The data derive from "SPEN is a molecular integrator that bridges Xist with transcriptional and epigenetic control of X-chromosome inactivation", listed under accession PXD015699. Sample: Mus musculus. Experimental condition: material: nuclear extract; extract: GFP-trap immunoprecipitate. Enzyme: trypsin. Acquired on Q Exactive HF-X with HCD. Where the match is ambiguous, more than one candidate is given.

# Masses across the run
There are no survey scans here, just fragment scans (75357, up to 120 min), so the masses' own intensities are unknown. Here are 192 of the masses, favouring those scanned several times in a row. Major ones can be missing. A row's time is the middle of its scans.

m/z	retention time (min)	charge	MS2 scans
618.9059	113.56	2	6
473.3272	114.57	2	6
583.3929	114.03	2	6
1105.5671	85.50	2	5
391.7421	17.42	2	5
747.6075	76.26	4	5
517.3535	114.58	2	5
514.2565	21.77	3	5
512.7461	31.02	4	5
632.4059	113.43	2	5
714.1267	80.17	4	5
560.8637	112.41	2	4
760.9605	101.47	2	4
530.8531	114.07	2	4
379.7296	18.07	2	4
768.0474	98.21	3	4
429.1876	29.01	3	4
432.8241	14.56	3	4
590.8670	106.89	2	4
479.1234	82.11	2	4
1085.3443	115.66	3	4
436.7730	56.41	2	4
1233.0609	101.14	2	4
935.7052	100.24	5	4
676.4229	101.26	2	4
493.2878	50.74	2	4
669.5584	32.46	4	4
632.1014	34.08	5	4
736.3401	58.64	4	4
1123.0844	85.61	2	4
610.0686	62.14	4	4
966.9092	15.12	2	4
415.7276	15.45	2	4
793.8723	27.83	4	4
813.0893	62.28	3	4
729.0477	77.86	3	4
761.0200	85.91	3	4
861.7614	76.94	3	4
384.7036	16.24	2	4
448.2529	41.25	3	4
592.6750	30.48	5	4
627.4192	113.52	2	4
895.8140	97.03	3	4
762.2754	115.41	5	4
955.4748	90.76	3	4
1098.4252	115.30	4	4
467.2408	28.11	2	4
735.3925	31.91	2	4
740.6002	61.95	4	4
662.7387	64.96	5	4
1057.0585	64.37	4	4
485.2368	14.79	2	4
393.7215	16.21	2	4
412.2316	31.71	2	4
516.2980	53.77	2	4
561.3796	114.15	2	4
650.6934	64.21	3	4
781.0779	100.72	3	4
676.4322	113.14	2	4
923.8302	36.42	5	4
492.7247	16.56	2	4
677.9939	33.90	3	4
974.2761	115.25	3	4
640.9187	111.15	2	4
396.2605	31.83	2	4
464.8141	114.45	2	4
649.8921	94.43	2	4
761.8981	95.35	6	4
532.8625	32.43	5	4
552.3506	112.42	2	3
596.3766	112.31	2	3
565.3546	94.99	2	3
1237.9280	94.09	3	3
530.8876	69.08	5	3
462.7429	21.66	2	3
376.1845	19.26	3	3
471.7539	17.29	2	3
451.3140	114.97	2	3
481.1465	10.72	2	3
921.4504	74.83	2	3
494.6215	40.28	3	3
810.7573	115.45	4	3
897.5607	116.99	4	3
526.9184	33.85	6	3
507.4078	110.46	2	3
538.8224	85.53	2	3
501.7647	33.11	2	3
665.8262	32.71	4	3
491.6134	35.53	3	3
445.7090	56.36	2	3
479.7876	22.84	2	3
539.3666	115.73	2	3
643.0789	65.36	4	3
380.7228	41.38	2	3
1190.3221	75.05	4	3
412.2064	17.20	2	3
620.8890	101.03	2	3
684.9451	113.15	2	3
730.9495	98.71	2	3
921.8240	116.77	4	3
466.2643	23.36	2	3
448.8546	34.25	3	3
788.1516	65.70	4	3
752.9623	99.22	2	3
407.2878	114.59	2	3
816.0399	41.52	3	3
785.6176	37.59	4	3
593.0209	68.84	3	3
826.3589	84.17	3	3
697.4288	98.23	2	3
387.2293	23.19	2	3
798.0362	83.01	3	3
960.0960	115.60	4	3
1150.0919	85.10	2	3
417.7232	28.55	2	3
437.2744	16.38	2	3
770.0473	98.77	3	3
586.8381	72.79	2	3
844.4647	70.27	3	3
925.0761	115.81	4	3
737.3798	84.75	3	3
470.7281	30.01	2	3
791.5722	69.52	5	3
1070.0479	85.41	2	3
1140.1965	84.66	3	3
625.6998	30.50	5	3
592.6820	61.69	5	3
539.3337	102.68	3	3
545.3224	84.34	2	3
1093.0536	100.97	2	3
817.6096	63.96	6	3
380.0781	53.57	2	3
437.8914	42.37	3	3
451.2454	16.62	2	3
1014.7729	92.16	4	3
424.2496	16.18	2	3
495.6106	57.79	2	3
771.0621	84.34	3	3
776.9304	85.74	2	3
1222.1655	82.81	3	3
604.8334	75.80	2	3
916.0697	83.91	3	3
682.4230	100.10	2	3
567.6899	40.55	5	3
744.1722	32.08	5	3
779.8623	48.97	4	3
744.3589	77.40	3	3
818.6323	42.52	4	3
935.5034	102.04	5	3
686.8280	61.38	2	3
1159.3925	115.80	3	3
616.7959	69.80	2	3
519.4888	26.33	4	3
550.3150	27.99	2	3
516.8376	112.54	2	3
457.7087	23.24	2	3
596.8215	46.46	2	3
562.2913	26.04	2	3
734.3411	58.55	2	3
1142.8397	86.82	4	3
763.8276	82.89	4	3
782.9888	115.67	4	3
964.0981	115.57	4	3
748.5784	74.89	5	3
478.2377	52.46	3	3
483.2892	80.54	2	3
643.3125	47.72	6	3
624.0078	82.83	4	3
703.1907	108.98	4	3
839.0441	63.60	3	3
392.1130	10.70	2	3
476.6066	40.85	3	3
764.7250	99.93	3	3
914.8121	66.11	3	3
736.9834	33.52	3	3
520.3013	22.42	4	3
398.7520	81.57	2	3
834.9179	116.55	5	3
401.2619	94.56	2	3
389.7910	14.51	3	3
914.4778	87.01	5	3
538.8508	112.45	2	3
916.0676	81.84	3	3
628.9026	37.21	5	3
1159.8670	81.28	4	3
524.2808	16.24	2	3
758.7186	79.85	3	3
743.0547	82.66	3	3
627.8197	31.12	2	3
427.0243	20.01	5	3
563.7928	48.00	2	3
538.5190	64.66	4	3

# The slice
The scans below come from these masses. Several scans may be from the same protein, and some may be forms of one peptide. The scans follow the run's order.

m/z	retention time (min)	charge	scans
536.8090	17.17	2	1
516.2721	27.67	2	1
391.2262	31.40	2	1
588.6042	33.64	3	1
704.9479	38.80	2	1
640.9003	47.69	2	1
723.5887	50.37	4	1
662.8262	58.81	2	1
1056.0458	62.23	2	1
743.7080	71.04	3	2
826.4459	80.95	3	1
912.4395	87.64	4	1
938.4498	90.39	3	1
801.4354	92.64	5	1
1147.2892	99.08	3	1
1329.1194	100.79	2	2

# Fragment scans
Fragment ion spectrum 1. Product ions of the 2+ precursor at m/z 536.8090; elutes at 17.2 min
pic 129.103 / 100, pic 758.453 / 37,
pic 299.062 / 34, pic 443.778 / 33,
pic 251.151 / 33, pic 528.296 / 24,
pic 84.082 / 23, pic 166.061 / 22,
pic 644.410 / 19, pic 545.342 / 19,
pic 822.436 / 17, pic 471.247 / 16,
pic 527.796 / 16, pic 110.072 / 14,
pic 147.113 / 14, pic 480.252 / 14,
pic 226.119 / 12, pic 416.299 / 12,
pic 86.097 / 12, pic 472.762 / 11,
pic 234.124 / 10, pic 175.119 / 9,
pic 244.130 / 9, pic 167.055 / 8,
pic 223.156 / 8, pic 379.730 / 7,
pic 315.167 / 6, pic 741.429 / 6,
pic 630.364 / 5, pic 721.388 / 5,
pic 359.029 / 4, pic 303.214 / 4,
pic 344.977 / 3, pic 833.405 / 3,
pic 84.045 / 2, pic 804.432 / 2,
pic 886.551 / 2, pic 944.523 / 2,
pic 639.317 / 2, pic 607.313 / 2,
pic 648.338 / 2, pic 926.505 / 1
Peptide: ADKNVELRK, near certain
From: U4/U6.U5 tri-snRNP-associated protein 1 (Sart1, Q9Z315)
Explained peaks: [(147.113, "y(1)"), (303.214, "y(2)"), (416.299, "y(3)"), (545.342, "y(4)"), (644.410, "y(5)"), (758.453, "y(6)"), (379.730, "y(6)^2"), (886.551, "y(7)"), (443.778, "y(7)^2"), (315.167, "b(3)"), (926.505, "b(8)"), (129.103, "y(1)-18"), (741.429, "y(6)-17"), (639.317, "b(6)-18"), (528.296, "parent-17^2"), (84.045, "imm(E-18)"), (84.082, "imm(K-17)"), (86.097, "imm(L/I)")]

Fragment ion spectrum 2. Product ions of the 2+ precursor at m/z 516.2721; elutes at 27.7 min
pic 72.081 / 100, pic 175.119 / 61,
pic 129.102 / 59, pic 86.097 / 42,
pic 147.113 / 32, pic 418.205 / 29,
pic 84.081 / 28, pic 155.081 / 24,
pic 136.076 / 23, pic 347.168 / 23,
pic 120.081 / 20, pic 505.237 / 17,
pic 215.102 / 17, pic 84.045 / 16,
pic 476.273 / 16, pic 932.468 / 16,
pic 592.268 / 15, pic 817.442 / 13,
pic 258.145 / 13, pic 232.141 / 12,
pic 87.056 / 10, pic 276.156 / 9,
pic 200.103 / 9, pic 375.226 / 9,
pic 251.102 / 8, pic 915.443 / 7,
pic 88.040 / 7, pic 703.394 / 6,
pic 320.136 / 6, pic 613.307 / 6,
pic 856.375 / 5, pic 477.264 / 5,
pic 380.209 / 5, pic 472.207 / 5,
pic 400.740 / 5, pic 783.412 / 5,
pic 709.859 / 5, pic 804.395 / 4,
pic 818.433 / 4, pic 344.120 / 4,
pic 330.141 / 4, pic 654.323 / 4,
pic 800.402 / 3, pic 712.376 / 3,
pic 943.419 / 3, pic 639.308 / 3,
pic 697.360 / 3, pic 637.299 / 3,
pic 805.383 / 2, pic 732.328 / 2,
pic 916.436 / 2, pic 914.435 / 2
Peptide: VDNNLTVEK, near certain
From: Cyclin-dependent kinase 13 (Cdk13, Q69ZA1)
Explained peaks: [(147.113, "y(1)"), (276.156, "y(2)"), (375.226, "y(3)"), (476.273, "y(4)"), (703.394, "y(6)"), (817.442, "y(7)"), (932.468, "y(8)"), (215.102, "b(2)"), (129.102, "y(1)-18"), (258.145, "y(2)-18"), (915.443, "y(8)-17"), (639.308, "b(6)-18"), (344.120, "int DNN"), (72.081, "imm(V)"), (84.045, "imm(E-18)"), (84.081, "imm(K-17)"), (86.097, "imm(L/I)"), (87.056, "imm(N)"), (88.040, "imm(D)")]

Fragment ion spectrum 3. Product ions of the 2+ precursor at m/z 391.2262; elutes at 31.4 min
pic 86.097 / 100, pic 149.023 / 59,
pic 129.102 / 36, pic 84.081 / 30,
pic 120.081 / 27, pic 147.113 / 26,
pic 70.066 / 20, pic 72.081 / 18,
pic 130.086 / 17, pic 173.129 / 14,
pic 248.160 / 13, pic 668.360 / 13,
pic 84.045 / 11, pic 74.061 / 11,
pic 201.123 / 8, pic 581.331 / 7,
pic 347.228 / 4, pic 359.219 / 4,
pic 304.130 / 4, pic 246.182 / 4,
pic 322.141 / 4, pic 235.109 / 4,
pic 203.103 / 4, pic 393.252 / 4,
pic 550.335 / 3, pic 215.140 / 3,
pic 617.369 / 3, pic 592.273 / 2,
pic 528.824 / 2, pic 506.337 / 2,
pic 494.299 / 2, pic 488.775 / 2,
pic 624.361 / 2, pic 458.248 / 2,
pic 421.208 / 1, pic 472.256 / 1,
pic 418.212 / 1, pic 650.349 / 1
Peptide: LSSFVTK, near certain
From: Multifunctional protein CAD (Cad, B2RQC6) (or a close relative)
Explained peaks: [(147.113, "y(1)"), (248.160, "y(2)"), (347.228, "y(3)"), (494.299, "y(4)"), (581.331, "y(5)"), (668.360, "y(6)"), (201.123, "b(2)"), (129.102, "y(1)-18"), (130.086, "y(1)-17"), (650.349, "y(6)-18"), (173.129, "a(2)"), (235.109, "int SF"), (304.130, "int SSF-18"), (322.141, "int SSF"), (421.208, "int SSFV"), (72.081, "imm(V)"), (74.061, "imm(T)"), (84.081, "imm(K-17)"), (86.097, "imm(L/I)"), (120.081, "imm(F)")]

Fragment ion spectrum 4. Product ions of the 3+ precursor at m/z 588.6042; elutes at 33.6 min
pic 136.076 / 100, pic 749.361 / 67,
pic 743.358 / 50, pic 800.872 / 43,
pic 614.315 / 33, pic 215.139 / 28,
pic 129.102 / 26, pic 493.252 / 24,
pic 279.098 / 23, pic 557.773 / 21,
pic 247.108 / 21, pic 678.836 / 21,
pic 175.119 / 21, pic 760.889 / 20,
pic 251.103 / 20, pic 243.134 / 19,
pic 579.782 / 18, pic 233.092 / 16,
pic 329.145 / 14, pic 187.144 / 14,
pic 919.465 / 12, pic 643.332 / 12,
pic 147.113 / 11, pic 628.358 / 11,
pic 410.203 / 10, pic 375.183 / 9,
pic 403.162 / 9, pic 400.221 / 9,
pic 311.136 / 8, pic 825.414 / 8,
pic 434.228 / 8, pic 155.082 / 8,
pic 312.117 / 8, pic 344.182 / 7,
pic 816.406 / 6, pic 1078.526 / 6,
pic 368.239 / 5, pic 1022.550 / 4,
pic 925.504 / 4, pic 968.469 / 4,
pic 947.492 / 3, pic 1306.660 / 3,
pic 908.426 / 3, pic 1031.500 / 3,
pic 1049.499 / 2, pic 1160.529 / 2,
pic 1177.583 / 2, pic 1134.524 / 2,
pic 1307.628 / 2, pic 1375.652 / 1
Peptide: YDEELEGERPHSFR, near certain
From: U4/U6.U5 tri-snRNP-associated protein 1 (Sart1, Q9Z315)
Explained peaks: [(175.119, "y(1)"), (643.332, "y(5)"), (400.221, "y(6)^2"), (493.252, "y(8)^2"), (557.773, "y(9)^2"), (614.315, "y(10)^2"), (678.836, "y(11)^2"), (743.358, "y(12)^2"), (800.872, "y(13)^2"), (279.098, "b(2)"), (968.469, "y(8)-17"), (251.103, "a(2)"), (215.139, "int EL-28"), (243.134, "int EL"), (136.076, "imm(Y)")]

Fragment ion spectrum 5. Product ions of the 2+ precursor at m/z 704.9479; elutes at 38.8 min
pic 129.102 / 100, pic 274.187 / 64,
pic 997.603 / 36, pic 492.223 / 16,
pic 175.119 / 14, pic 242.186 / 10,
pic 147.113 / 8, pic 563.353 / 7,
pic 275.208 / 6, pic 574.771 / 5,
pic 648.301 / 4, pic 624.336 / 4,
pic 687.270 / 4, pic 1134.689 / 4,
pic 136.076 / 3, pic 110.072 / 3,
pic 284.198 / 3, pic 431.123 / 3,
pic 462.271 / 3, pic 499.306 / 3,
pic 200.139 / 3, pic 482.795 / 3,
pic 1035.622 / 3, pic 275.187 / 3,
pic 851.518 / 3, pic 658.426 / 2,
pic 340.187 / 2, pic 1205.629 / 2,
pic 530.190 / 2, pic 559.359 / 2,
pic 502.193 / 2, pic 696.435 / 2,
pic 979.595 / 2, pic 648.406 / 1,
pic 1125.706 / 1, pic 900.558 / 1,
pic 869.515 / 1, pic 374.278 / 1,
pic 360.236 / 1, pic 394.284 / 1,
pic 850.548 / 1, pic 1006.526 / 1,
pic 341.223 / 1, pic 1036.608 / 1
Peptide: LGLKPLEVNAVKK, near certain
From: U4/U6.U5 tri-snRNP-associated protein 1 (Sart1, Q9Z315)
Explained peaks: [(147.113, "y(1)"), (275.208, "y(2)"), (374.278, "y(3)"), (559.359, "y(5)"), (658.426, "y(6)"), (900.558, "y(8)"), (997.603, "y(9)"), (499.306, "y(9)^2"), (1125.706, "y(10)"), (563.353, "y(10)^2"), (648.406, "y(12)^2"), (284.198, "b(3)"), (850.548, "b(8)"), (482.795, "b(9)^2"), (1035.622, "b(10)"), (1134.689, "b(11)"), (129.102, "y(1)-18"), (979.595, "y(9)-18"), (394.284, "b(4)-18"), (696.435, "parent-17^2"), (340.187, "int PLE"), (624.336, "int PLEVNA")]

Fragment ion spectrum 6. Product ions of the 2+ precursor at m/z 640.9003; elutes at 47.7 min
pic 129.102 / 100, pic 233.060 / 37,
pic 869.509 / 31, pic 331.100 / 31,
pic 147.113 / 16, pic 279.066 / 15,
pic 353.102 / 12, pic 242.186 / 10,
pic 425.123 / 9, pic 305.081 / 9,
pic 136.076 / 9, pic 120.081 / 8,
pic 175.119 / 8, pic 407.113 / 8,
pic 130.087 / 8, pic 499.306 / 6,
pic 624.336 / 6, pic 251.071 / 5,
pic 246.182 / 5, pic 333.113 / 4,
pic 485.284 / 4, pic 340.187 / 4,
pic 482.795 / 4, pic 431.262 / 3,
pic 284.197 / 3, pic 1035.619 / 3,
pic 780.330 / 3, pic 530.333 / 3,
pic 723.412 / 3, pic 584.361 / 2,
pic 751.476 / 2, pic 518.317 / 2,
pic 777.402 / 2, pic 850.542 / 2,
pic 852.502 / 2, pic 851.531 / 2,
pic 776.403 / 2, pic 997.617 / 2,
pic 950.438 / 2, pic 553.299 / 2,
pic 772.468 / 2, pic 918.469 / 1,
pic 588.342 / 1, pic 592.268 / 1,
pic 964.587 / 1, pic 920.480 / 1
Compared with scan 5, the neutral mass is about 128.10 Da lighter. The peaks in common include scan 5's b(3), b(8), b(9)^2, b(10) and y(1). Moved by the same mass: that scan's y(3) to 246.182 (y(2) here), y(5) to 431.262 (y(4) here), y(6) to 530.333 (y(5) here), y(8) to 772.468 (y(7) here), y(9) to 869.509 (y(8) here).
Peptide: LGLKPLEVNAVK, near certain
From: U4/U6.U5 tri-snRNP-associated protein 1 (Sart1, Q9Z315)
Explained peaks: [(147.113, "y(1)"), (246.182, "y(2)"), (431.262, "y(4)"), (530.333, "y(5)"), (772.468, "y(7)"), (869.509, "y(8)"), (997.617, "y(9)"), (499.306, "y(9)^2"), (584.361, "y(11)^2"), (284.197, "b(3)"), (751.476, "b(7)"), (850.542, "b(8)"), (964.587, "b(9)"), (482.795, "b(9)^2"), (1035.619, "b(10)"), (518.317, "b(10)^2"), (129.102, "y(1)-18"), (130.087, "y(1)-17"), (340.187, "int PLE"), (553.299, "int PLEVN"), (624.336, "int PLEVNA")]

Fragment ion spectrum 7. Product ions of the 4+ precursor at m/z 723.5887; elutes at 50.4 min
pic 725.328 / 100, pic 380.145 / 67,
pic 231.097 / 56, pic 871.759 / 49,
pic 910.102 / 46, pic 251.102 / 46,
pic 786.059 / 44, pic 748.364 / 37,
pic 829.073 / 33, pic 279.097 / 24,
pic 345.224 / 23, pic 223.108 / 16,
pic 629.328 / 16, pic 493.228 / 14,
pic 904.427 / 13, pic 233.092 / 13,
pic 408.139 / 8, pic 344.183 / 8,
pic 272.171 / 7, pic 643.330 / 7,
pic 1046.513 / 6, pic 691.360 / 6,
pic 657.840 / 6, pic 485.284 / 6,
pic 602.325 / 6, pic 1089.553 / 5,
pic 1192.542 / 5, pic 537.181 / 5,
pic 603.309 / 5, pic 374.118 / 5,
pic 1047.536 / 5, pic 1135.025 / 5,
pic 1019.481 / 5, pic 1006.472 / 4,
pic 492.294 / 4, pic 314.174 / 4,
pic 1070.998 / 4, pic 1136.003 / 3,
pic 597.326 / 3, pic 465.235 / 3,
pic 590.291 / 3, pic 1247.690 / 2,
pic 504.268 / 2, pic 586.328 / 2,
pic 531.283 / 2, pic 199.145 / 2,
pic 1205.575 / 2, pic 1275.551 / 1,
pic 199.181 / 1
Peptide: YDEELEGERPHSFRLEQGGMADGLR, very likely
From: U4/U6.U5 tri-snRNP-associated protein 1 (Sart1, Q9Z315)
Explained peaks: [(345.224, "y(3)"), (531.283, "y(5)"), (904.427, "y(9)"), (871.759, "y(23)^3"), (910.102, "y(24)^3"), (279.097, "b(2)"), (408.139, "b(3)"), (537.181, "b(4)"), (251.102, "a(2)"), (380.145, "a(3)"), (374.118, "int DEE")]

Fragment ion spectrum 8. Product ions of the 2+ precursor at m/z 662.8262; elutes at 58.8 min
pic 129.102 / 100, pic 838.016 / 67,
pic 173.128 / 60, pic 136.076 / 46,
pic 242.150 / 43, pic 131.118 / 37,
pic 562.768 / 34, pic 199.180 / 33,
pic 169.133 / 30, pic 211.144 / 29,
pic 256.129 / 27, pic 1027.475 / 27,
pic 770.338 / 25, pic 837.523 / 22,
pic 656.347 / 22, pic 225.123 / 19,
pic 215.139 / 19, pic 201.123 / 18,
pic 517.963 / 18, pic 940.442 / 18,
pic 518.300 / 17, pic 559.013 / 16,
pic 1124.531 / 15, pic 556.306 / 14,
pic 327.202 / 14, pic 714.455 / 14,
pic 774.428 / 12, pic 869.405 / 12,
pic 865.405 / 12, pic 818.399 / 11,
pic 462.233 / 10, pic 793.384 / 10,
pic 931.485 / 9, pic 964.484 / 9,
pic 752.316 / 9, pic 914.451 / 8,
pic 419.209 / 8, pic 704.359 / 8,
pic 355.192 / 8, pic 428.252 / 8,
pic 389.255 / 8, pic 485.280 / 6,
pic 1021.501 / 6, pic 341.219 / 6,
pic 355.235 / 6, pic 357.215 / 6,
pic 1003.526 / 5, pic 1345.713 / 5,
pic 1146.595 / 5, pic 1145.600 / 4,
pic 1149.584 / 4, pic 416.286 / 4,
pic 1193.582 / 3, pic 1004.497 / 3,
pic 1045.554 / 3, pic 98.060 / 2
Peptide: SLPSAVYCIEDK, very likely
From: U4/U6.U5 tri-snRNP-associated protein 1 (Sart1, Q9Z315)
Explained peaks: [(770.338, "y(6)"), (869.405, "y(7)"), (940.442, "y(8)"), (1027.475, "y(9)"), (1124.531, "y(10)"), (562.768, "y(10)^2"), (201.123, "b(2)"), (129.102, "y(1)-18"), (173.128, "a(2)"), (256.129, "int PSA"), (136.076, "imm(Y)")]

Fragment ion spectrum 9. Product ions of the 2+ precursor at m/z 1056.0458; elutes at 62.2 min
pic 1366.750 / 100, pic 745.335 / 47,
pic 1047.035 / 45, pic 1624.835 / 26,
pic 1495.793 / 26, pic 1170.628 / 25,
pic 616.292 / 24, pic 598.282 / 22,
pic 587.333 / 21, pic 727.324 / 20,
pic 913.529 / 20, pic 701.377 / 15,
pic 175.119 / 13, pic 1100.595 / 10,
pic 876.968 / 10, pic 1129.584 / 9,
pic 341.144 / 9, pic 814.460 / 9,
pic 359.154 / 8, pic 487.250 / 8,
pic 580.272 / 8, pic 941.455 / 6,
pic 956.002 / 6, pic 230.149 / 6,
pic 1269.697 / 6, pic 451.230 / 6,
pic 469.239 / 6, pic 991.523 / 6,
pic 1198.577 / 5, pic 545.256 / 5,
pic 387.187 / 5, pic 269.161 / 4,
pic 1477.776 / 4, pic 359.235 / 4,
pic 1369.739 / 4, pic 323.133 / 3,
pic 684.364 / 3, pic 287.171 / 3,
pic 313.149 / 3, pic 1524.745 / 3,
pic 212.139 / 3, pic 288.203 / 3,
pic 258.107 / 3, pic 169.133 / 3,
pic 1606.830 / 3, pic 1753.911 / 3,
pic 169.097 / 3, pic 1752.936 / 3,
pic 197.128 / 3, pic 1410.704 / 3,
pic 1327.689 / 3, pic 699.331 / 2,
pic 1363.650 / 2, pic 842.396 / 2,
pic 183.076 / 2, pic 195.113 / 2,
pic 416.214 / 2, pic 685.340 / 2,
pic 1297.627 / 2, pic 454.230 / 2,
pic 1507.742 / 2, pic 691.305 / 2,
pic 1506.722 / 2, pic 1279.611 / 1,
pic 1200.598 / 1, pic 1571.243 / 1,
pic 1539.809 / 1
Peptide: EAGTKEEPVAADVINPMALR, near certain
From: U4/U6.U5 tri-snRNP-associated protein 1 (Sart1, Q9Z315)
Explained peaks: [(175.119, "y(1)"), (288.203, "y(2)"), (587.333, "y(5)"), (701.377, "y(6)"), (814.460, "y(7)"), (913.529, "y(8)"), (1170.628, "y(11)"), (1269.697, "y(12)"), (1366.750, "y(13)"), (1495.793, "y(14)"), (1624.835, "y(15)"), (1752.936, "y(16)"), (876.968, "y(16)^2"), (956.002, "y(18)^2"), (991.523, "y(19)^2"), (258.107, "b(3)"), (359.154, "b(4)"), (487.250, "b(5)"), (616.292, "b(6)"), (745.335, "b(7)"), (842.396, "b(8)"), (941.455, "b(9)"), (1297.627, "b(13)"), (1410.704, "b(14)"), (1524.745, "b(15)"), (1477.776, "y(14)-18"), (1606.830, "y(15)-18"), (183.076, "b(2)-18"), (341.144, "b(4)-18"), (469.239, "b(5)-18"), (598.282, "b(6)-18"), (727.324, "b(7)-18"), (1279.611, "b(13)-18"), (1047.035, "parent-18^2"), (169.133, "int PV-28"), (197.128, "int PV"), (212.139, "int TK-18"), (230.149, "int TK"), (269.161, "int GTK-18"), (287.171, "int GTK"), (387.187, "int KEE"), (416.214, "int GTKE"), (454.230, "int PVAAD")]

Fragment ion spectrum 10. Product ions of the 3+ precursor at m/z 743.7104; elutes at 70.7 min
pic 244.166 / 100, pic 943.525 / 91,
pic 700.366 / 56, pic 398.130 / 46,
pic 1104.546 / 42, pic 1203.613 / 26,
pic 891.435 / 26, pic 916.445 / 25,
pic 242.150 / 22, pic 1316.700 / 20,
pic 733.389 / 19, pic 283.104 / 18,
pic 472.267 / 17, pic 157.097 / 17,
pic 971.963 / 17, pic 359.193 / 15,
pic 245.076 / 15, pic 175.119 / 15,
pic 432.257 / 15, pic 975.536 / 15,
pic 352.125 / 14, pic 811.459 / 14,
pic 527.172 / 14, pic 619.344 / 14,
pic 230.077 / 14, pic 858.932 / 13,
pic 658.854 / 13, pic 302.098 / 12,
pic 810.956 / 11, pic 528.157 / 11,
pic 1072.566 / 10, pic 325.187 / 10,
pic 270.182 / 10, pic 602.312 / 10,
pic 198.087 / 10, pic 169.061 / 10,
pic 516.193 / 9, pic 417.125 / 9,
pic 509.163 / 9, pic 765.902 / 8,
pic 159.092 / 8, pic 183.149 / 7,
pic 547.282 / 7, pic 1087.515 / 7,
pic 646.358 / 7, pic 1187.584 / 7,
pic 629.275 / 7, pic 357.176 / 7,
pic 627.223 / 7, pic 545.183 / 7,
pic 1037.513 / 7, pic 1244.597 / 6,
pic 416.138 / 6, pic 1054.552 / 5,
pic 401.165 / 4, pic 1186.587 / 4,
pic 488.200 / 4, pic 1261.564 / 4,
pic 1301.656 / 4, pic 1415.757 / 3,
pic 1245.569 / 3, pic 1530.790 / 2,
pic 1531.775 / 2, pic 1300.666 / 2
Peptide: GVLQDGEDVLVNVNMVDKER, near certain
From: U4/U6.U5 tri-snRNP-associated protein 1 (Sart1, Q9Z315)
Explained peaks: [(175.119, "y(1)"), (432.257, "y(3)"), (547.282, "y(4)"), (646.358, "y(5)"), (891.435, "y(7)"), (1104.546, "y(9)"), (1203.613, "y(10)"), (602.312, "y(10)^2"), (1316.700, "y(11)"), (658.854, "y(11)^2"), (1415.757, "y(12)"), (1530.790, "y(13)"), (765.902, "y(13)^2"), (858.932, "y(15)^2"), (916.445, "y(16)^2"), (157.097, "b(2)"), (270.182, "b(3)"), (1087.515, "y(9)-17"), (1186.587, "y(10)-17"), (971.963, "y(17)-17^2"), (302.098, "int DGE"), (357.176, "int LQD"), (401.165, "int GEDV"), (417.125, "int DGED")]
Likely also present: EGGGDEPLNFLDPK [z=2] - y(2) 244.166, y(3) 359.193, b(5) 416.138, b(6) 545.183, y(5) 619.344, y(6) 733.389, y(8) 943.525, y(9) 1072.566

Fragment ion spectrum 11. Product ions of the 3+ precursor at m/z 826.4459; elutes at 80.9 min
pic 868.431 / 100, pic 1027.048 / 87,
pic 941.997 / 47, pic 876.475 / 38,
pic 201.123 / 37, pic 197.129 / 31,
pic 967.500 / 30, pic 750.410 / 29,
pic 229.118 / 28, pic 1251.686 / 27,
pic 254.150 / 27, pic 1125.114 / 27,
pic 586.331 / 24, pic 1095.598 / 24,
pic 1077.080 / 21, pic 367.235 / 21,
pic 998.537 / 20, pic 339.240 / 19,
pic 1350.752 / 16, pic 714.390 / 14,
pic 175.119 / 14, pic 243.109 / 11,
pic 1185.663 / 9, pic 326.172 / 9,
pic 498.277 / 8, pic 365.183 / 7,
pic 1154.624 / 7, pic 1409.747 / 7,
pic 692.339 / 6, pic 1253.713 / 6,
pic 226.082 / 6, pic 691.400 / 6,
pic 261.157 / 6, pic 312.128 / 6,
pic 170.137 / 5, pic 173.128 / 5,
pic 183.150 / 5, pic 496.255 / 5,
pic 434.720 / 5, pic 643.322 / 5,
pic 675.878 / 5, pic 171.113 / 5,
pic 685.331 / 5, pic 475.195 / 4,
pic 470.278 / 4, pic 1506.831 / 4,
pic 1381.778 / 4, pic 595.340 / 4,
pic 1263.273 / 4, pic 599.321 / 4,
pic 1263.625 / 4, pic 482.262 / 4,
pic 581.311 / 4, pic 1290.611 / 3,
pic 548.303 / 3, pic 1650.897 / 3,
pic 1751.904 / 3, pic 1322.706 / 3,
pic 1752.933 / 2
Peptide: VEPVGLMTGSGVVGVKVPQFSFSR, near certain
From: Multifunctional protein CAD (Cad, B2RQC6)
Explained peaks: [(175.119, "y(1)"), (496.255, "y(4)"), (643.322, "y(5)"), (868.431, "y(7)"), (434.720, "y(7)^2"), (967.500, "y(8)"), (1095.598, "y(9)"), (548.303, "y(9)^2"), (1251.686, "y(11)"), (1350.752, "y(12)"), (675.878, "y(12)^2"), (1506.831, "y(14)"), (1650.897, "y(16)"), (876.475, "y(17)^2"), (941.997, "y(18)^2"), (998.537, "y(19)^2"), (1027.048, "y(20)^2"), (1125.114, "y(22)^2"), (750.410, "y(22)^3"), (229.118, "b(2)"), (326.172, "b(3)"), (482.262, "b(5)"), (595.340, "b(6)"), (201.123, "a(2)"), (171.113, "int GL"), (197.129, "int PV"), (254.150, "int PVG"), (367.235, "int PVGL"), (498.277, "int PVGLM"), (599.321, "int PVGLMT")]

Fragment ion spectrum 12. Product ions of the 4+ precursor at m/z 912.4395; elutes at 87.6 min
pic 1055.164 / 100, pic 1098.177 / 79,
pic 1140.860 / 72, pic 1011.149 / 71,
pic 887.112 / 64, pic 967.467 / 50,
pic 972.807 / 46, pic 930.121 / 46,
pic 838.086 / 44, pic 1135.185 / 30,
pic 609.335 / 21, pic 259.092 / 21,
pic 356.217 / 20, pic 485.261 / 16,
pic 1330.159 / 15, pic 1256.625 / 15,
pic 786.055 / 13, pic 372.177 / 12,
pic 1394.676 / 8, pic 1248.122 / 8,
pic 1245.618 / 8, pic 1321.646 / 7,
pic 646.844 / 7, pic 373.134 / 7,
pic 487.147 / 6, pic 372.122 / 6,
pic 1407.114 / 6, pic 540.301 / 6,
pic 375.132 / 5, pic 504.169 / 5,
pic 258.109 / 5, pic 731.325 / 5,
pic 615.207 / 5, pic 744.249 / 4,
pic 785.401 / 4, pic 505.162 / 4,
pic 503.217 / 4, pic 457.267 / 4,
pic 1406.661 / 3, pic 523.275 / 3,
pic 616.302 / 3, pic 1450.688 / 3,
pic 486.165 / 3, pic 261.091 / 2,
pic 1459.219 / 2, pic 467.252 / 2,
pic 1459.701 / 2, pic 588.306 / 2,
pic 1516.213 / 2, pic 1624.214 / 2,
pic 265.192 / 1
Peptide: LLEEMDQEFGVSTLVEEEFEQRRQDLYSAR, very likely
From: U4/U6.U5 tri-snRNP-associated protein 1 (Sart1, Q9Z315)
Explained peaks: [(609.335, "y(5)"), (646.844, "y(10)^2"), (786.055, "y(19)^3"), (1256.625, "y(21)^2"), (838.086, "y(21)^3"), (1330.159, "y(22)^2"), (887.112, "y(22)^3"), (1394.676, "y(23)^2"), (930.121, "y(23)^3"), (972.807, "y(24)^3"), (1516.213, "y(25)^2"), (1011.149, "y(25)^3"), (1140.860, "y(28)^3"), (356.217, "b(3)"), (485.261, "b(4)"), (616.302, "b(5)"), (731.325, "b(6)"), (1248.122, "y(21)-17^2"), (1321.646, "y(22)-17^2"), (467.252, "b(4)-18"), (457.267, "a(4)"), (588.306, "a(5)"), (258.109, "int QE"), (259.092, "int EE"), (261.091, "int EM"), (372.177, "int LEE"), (373.134, "int DQE"), (375.132, "int MDQ"), (503.217, "int LEEM"), (505.162, "int EEMD")]

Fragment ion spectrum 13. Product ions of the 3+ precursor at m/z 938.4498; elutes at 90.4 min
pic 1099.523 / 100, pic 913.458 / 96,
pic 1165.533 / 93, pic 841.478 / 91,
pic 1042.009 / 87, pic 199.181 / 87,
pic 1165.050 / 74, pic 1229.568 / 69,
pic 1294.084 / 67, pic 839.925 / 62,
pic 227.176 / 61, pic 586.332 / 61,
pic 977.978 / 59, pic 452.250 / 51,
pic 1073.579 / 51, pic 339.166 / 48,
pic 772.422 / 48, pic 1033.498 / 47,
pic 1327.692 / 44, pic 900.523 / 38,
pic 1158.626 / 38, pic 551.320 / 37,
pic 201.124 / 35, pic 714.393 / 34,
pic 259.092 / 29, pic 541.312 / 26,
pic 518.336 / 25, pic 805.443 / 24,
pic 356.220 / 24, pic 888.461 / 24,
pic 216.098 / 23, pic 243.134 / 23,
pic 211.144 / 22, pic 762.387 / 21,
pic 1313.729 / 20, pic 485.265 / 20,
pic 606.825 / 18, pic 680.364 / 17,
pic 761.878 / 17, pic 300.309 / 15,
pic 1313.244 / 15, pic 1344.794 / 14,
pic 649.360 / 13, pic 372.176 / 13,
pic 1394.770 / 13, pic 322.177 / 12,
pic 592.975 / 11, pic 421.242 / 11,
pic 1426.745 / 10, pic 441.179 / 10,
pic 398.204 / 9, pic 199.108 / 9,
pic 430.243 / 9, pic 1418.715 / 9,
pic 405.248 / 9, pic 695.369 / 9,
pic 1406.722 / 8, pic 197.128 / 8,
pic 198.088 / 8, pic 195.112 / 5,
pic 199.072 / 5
Compared with scan 12, this peptide measures about 833.40 Da lighter. Recurring here: scan 12's b(3) and b(4). Moved by the same mass, divided by the ion's charge: scan 12's y(21)^2 to 839.925 (y(14)^2 here), y(22)^2 to 913.458 (y(15)^2 here), y(23)^2 to 977.978 (y(16)^2 here), y(25)^2 to 1099.523 (y(18)^2 here).
Peptide: LLEEMDQEFGVSTLVEEEFEQRR, very likely
From: U4/U6.U5 tri-snRNP-associated protein 1 (Sart1, Q9Z315)
Explained peaks: [(761.878, "y(12)^2"), (839.925, "y(14)^2"), (913.458, "y(15)^2"), (977.978, "y(16)^2"), (1042.009, "y(17)^2"), (1099.523, "y(18)^2"), (1165.050, "y(19)^2"), (1229.568, "y(20)^2"), (1294.084, "y(21)^2"), (227.176, "b(2)"), (356.220, "b(3)"), (485.265, "b(4)"), (1033.498, "y(17)-17^2"), (199.181, "a(2)"), (243.134, "int LE"), (259.092, "int EE"), (372.176, "int LEE"), (762.387, "y(12)^2 M+1")]

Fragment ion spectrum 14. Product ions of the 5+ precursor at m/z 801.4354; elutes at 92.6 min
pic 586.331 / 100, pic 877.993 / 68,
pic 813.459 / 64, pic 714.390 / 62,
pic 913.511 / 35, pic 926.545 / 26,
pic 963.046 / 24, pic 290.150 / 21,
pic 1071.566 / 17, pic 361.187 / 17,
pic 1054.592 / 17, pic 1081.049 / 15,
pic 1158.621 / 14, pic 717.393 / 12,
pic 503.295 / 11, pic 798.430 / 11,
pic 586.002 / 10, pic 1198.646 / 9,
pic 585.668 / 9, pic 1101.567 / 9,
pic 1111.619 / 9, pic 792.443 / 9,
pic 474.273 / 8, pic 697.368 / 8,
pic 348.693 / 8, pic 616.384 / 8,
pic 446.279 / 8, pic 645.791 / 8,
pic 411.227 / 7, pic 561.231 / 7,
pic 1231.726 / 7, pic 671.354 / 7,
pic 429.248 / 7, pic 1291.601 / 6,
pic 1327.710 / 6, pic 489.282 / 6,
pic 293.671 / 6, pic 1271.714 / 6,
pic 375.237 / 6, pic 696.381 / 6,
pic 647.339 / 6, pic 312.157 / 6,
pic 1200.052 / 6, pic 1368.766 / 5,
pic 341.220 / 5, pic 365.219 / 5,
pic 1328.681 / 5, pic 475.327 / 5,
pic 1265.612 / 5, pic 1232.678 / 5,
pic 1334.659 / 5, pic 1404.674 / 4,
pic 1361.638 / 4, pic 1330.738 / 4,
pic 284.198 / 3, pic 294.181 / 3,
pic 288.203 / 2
Peptide: AAFALGGLGSGFASTKEELSALVAPAFAHTSQVLIDKSLK, very likely
From: Multifunctional protein CAD (Cad, B2RQC6)
Explained peaks: [(475.327, "y(4)"), (1231.726, "y(11)"), (877.993, "y(16)^2"), (585.668, "y(16)^3"), (913.511, "y(17)^2"), (963.046, "y(18)^2"), (813.459, "y(23)^3"), (290.150, "b(3)"), (361.187, "b(4)"), (474.273, "b(5)"), (446.279, "a(5)"), (284.198, "int ALV"), (341.220, "int QVL"), (586.002, "y(16)^3 M+1")]

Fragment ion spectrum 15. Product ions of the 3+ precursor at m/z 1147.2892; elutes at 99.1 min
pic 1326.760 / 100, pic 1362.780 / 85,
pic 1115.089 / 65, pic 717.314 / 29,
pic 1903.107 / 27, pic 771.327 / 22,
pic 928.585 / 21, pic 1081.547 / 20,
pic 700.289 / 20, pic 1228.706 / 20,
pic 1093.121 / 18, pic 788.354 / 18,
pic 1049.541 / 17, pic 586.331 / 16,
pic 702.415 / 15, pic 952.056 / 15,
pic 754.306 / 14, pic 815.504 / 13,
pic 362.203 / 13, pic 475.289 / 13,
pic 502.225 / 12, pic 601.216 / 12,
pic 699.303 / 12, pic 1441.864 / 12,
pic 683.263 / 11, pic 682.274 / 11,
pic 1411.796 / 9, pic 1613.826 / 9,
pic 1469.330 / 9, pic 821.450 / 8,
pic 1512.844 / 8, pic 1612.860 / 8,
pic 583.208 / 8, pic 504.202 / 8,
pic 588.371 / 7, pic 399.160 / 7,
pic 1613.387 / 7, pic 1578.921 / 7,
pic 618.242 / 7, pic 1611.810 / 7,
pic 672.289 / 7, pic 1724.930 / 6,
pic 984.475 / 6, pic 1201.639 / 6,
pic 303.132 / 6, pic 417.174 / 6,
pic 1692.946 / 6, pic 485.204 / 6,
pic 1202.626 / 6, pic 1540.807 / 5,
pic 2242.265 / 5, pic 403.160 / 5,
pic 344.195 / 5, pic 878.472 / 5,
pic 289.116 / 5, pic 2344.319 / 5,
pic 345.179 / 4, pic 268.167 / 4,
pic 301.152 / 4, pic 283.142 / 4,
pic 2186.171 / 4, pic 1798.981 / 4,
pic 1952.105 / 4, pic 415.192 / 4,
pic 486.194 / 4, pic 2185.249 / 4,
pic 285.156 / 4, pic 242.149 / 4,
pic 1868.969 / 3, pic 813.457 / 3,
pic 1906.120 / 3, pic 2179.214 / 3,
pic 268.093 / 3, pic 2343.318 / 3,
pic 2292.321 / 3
Peptide: SQSNSNVAPVITGPGQPLNHSELAILLNLLQSK, near certain
From: Cyclin-dependent kinase 13 (Cdk13, Q69ZA1)
Explained peaks: [(362.203, "y(3)"), (475.289, "y(4)"), (588.371, "y(5)"), (702.415, "y(6)"), (815.504, "y(7)"), (928.585, "y(8)"), (1441.864, "y(13)"), (1578.921, "y(14)"), (1692.946, "y(15)"), (1903.107, "y(17)"), (952.056, "y(17)^2"), (2185.249, "y(20)"), (1093.121, "y(20)^2"), (2242.265, "y(21)"), (2343.318, "y(22)"), (1228.706, "y(23)^2"), (1326.760, "y(25)^2"), (1411.796, "y(27)^2"), (1612.860, "y(31)^2"), (303.132, "b(3)"), (417.174, "b(4)"), (504.202, "b(5)"), (618.242, "b(6)"), (717.314, "b(7)"), (788.354, "b(8)"), (984.475, "b(10)"), (344.195, "y(3)-18"), (345.179, "y(3)-17"), (399.160, "b(4)-18"), (486.194, "b(5)-18"), (601.216, "b(6)-17"), (699.303, "b(7)-18"), (700.289, "b(7)-17"), (771.327, "b(8)-17"), (242.149, "int LQ"), (268.167, "int VAP"), (283.142, "int PGQ"), (285.156, "int NVA"), (289.116, "int SNS"), (301.152, "int SNV"), (403.160, "int SNSN"), (415.192, "int NSNV"), (2344.319, "y(22) M+1")]

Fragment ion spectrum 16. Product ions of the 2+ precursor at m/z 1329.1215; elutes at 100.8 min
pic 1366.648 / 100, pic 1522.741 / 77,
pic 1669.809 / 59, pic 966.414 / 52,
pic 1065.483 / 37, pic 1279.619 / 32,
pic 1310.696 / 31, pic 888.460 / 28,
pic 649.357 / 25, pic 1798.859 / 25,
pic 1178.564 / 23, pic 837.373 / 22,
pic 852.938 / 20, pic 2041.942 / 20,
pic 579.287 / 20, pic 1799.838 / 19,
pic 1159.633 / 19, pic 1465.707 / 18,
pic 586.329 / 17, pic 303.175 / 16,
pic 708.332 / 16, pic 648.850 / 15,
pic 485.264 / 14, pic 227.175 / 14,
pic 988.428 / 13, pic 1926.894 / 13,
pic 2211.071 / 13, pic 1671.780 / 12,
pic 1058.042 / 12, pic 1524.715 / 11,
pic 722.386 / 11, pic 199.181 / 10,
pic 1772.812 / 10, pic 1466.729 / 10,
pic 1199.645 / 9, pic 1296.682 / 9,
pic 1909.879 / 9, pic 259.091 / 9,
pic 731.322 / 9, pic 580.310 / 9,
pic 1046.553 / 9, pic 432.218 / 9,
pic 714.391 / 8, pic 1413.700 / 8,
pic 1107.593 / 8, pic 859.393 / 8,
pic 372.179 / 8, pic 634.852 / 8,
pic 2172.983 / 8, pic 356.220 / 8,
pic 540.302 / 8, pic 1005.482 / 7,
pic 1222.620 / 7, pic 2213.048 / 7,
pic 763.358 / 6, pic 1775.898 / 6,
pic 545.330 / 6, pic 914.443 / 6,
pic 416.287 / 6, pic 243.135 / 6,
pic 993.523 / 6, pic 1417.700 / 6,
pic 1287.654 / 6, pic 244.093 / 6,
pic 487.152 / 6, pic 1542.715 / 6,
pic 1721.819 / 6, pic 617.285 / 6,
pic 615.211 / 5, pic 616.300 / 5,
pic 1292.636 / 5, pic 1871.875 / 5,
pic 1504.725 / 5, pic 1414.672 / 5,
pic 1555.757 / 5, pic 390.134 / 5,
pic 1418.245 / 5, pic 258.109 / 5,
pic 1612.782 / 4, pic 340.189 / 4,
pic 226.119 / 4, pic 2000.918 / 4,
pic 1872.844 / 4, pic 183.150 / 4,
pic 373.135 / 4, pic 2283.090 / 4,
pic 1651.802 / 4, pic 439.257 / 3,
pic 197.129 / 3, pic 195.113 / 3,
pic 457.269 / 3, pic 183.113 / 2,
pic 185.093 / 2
Against scan 13, the neutral mass is about 156.10 Da lighter. Recurring here: that scan's b(2), b(3) and b(4).
Peptide: LLEEMDQEFGVSTLVEEEFEQR, near certain
From: U4/U6.U5 tri-snRNP-associated protein 1 (Sart1, Q9Z315)
Explained peaks: [(303.175, "y(2)"), (432.218, "y(3)"), (579.287, "y(4)"), (708.332, "y(5)"), (837.373, "y(6)"), (966.414, "y(7)"), (1065.483, "y(8)"), (1178.564, "y(9)"), (1279.619, "y(10)"), (1366.648, "y(11)"), (1465.707, "y(12)"), (1522.741, "y(13)"), (1669.809, "y(14)"), (1798.859, "y(15)"), (1926.894, "y(16)"), (2041.942, "y(17)"), (2172.983, "y(18)"), (227.175, "b(2)"), (356.220, "b(3)"), (485.264, "b(4)"), (616.300, "b(5)"), (731.322, "b(6)"), (859.393, "b(7)"), (988.428, "b(8)"), (1504.725, "y(13)-18"), (1651.802, "y(14)-18"), (1909.879, "y(16)-17"), (199.181, "a(2)"), (243.135, "int LE"), (244.093, "int DQ"), (258.109, "int QE"), (259.091, "int EE"), (372.179, "int LEE"), (373.135, "int DQE"), (390.134, "int EEM")]

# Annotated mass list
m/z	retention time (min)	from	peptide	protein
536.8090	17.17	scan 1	ADKNVELRK	Sart1
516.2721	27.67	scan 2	VDNNLTVEK	Cdk13
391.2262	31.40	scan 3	LSSFVTK	Cad (or a close relative)
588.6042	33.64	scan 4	YDEELEGERPHSFR	Sart1
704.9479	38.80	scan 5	LGLKPLEVNAVKK	Sart1
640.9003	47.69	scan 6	LGLKPLEVNAVK	Sart1
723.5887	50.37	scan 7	YDEELEGERPHSFRLEQGGMADGLR	Sart1
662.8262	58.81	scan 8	SLPSAVYCIEDK	Sart1
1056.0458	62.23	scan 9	EAGTKEEPVAADVINPMALR	Sart1
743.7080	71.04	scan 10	GVLQDGEDVLVNVNMVDKER	Sart1
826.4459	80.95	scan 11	VEPVGLMTGSGVVGVKVPQFSFSR	Cad
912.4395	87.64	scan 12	LLEEMDQEFGVSTLVEEEFEQRRQDLYSAR	Sart1
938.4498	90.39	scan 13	LLEEMDQEFGVSTLVEEEFEQRR	Sart1
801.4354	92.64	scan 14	AAFALGGLGSGFASTKEELSALVAPAFAHTSQVLIDKSLK	Cad
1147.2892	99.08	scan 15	SQSNSNVAPVITGPGQPLNHSELAILLNLLQSK	Cdk13
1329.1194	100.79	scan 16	LLEEMDQEFGVSTLVEEEFEQR	Sart1

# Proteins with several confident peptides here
- Scans 1, 4, 5, 6, 7, 8, 9, 10, 12, 13 and 16: 11 peptides of U4/U6.U5 tri-snRNP-associated protein 1 (Sart1, Q9Z315). These scans cover residues 130-162, 223-252, 280-308, 337-361 and 673-684 of its 806 residues.
- Scans 2 and 15: 2 peptides of Cyclin-dependent kinase 13 (Cdk13, Q69ZA1). These scans cover residues 549-557 and 1070-1102 of its 1511 residues.
- Scans 3, 11 and 14: 3 peptides of Multifunctional protein CAD (Cad, B2RQC6). These scans cover residues 556-595, 1247-1270 and 1405-1411 of its 2225 residues. 1 of the peptides could also come from a close relative.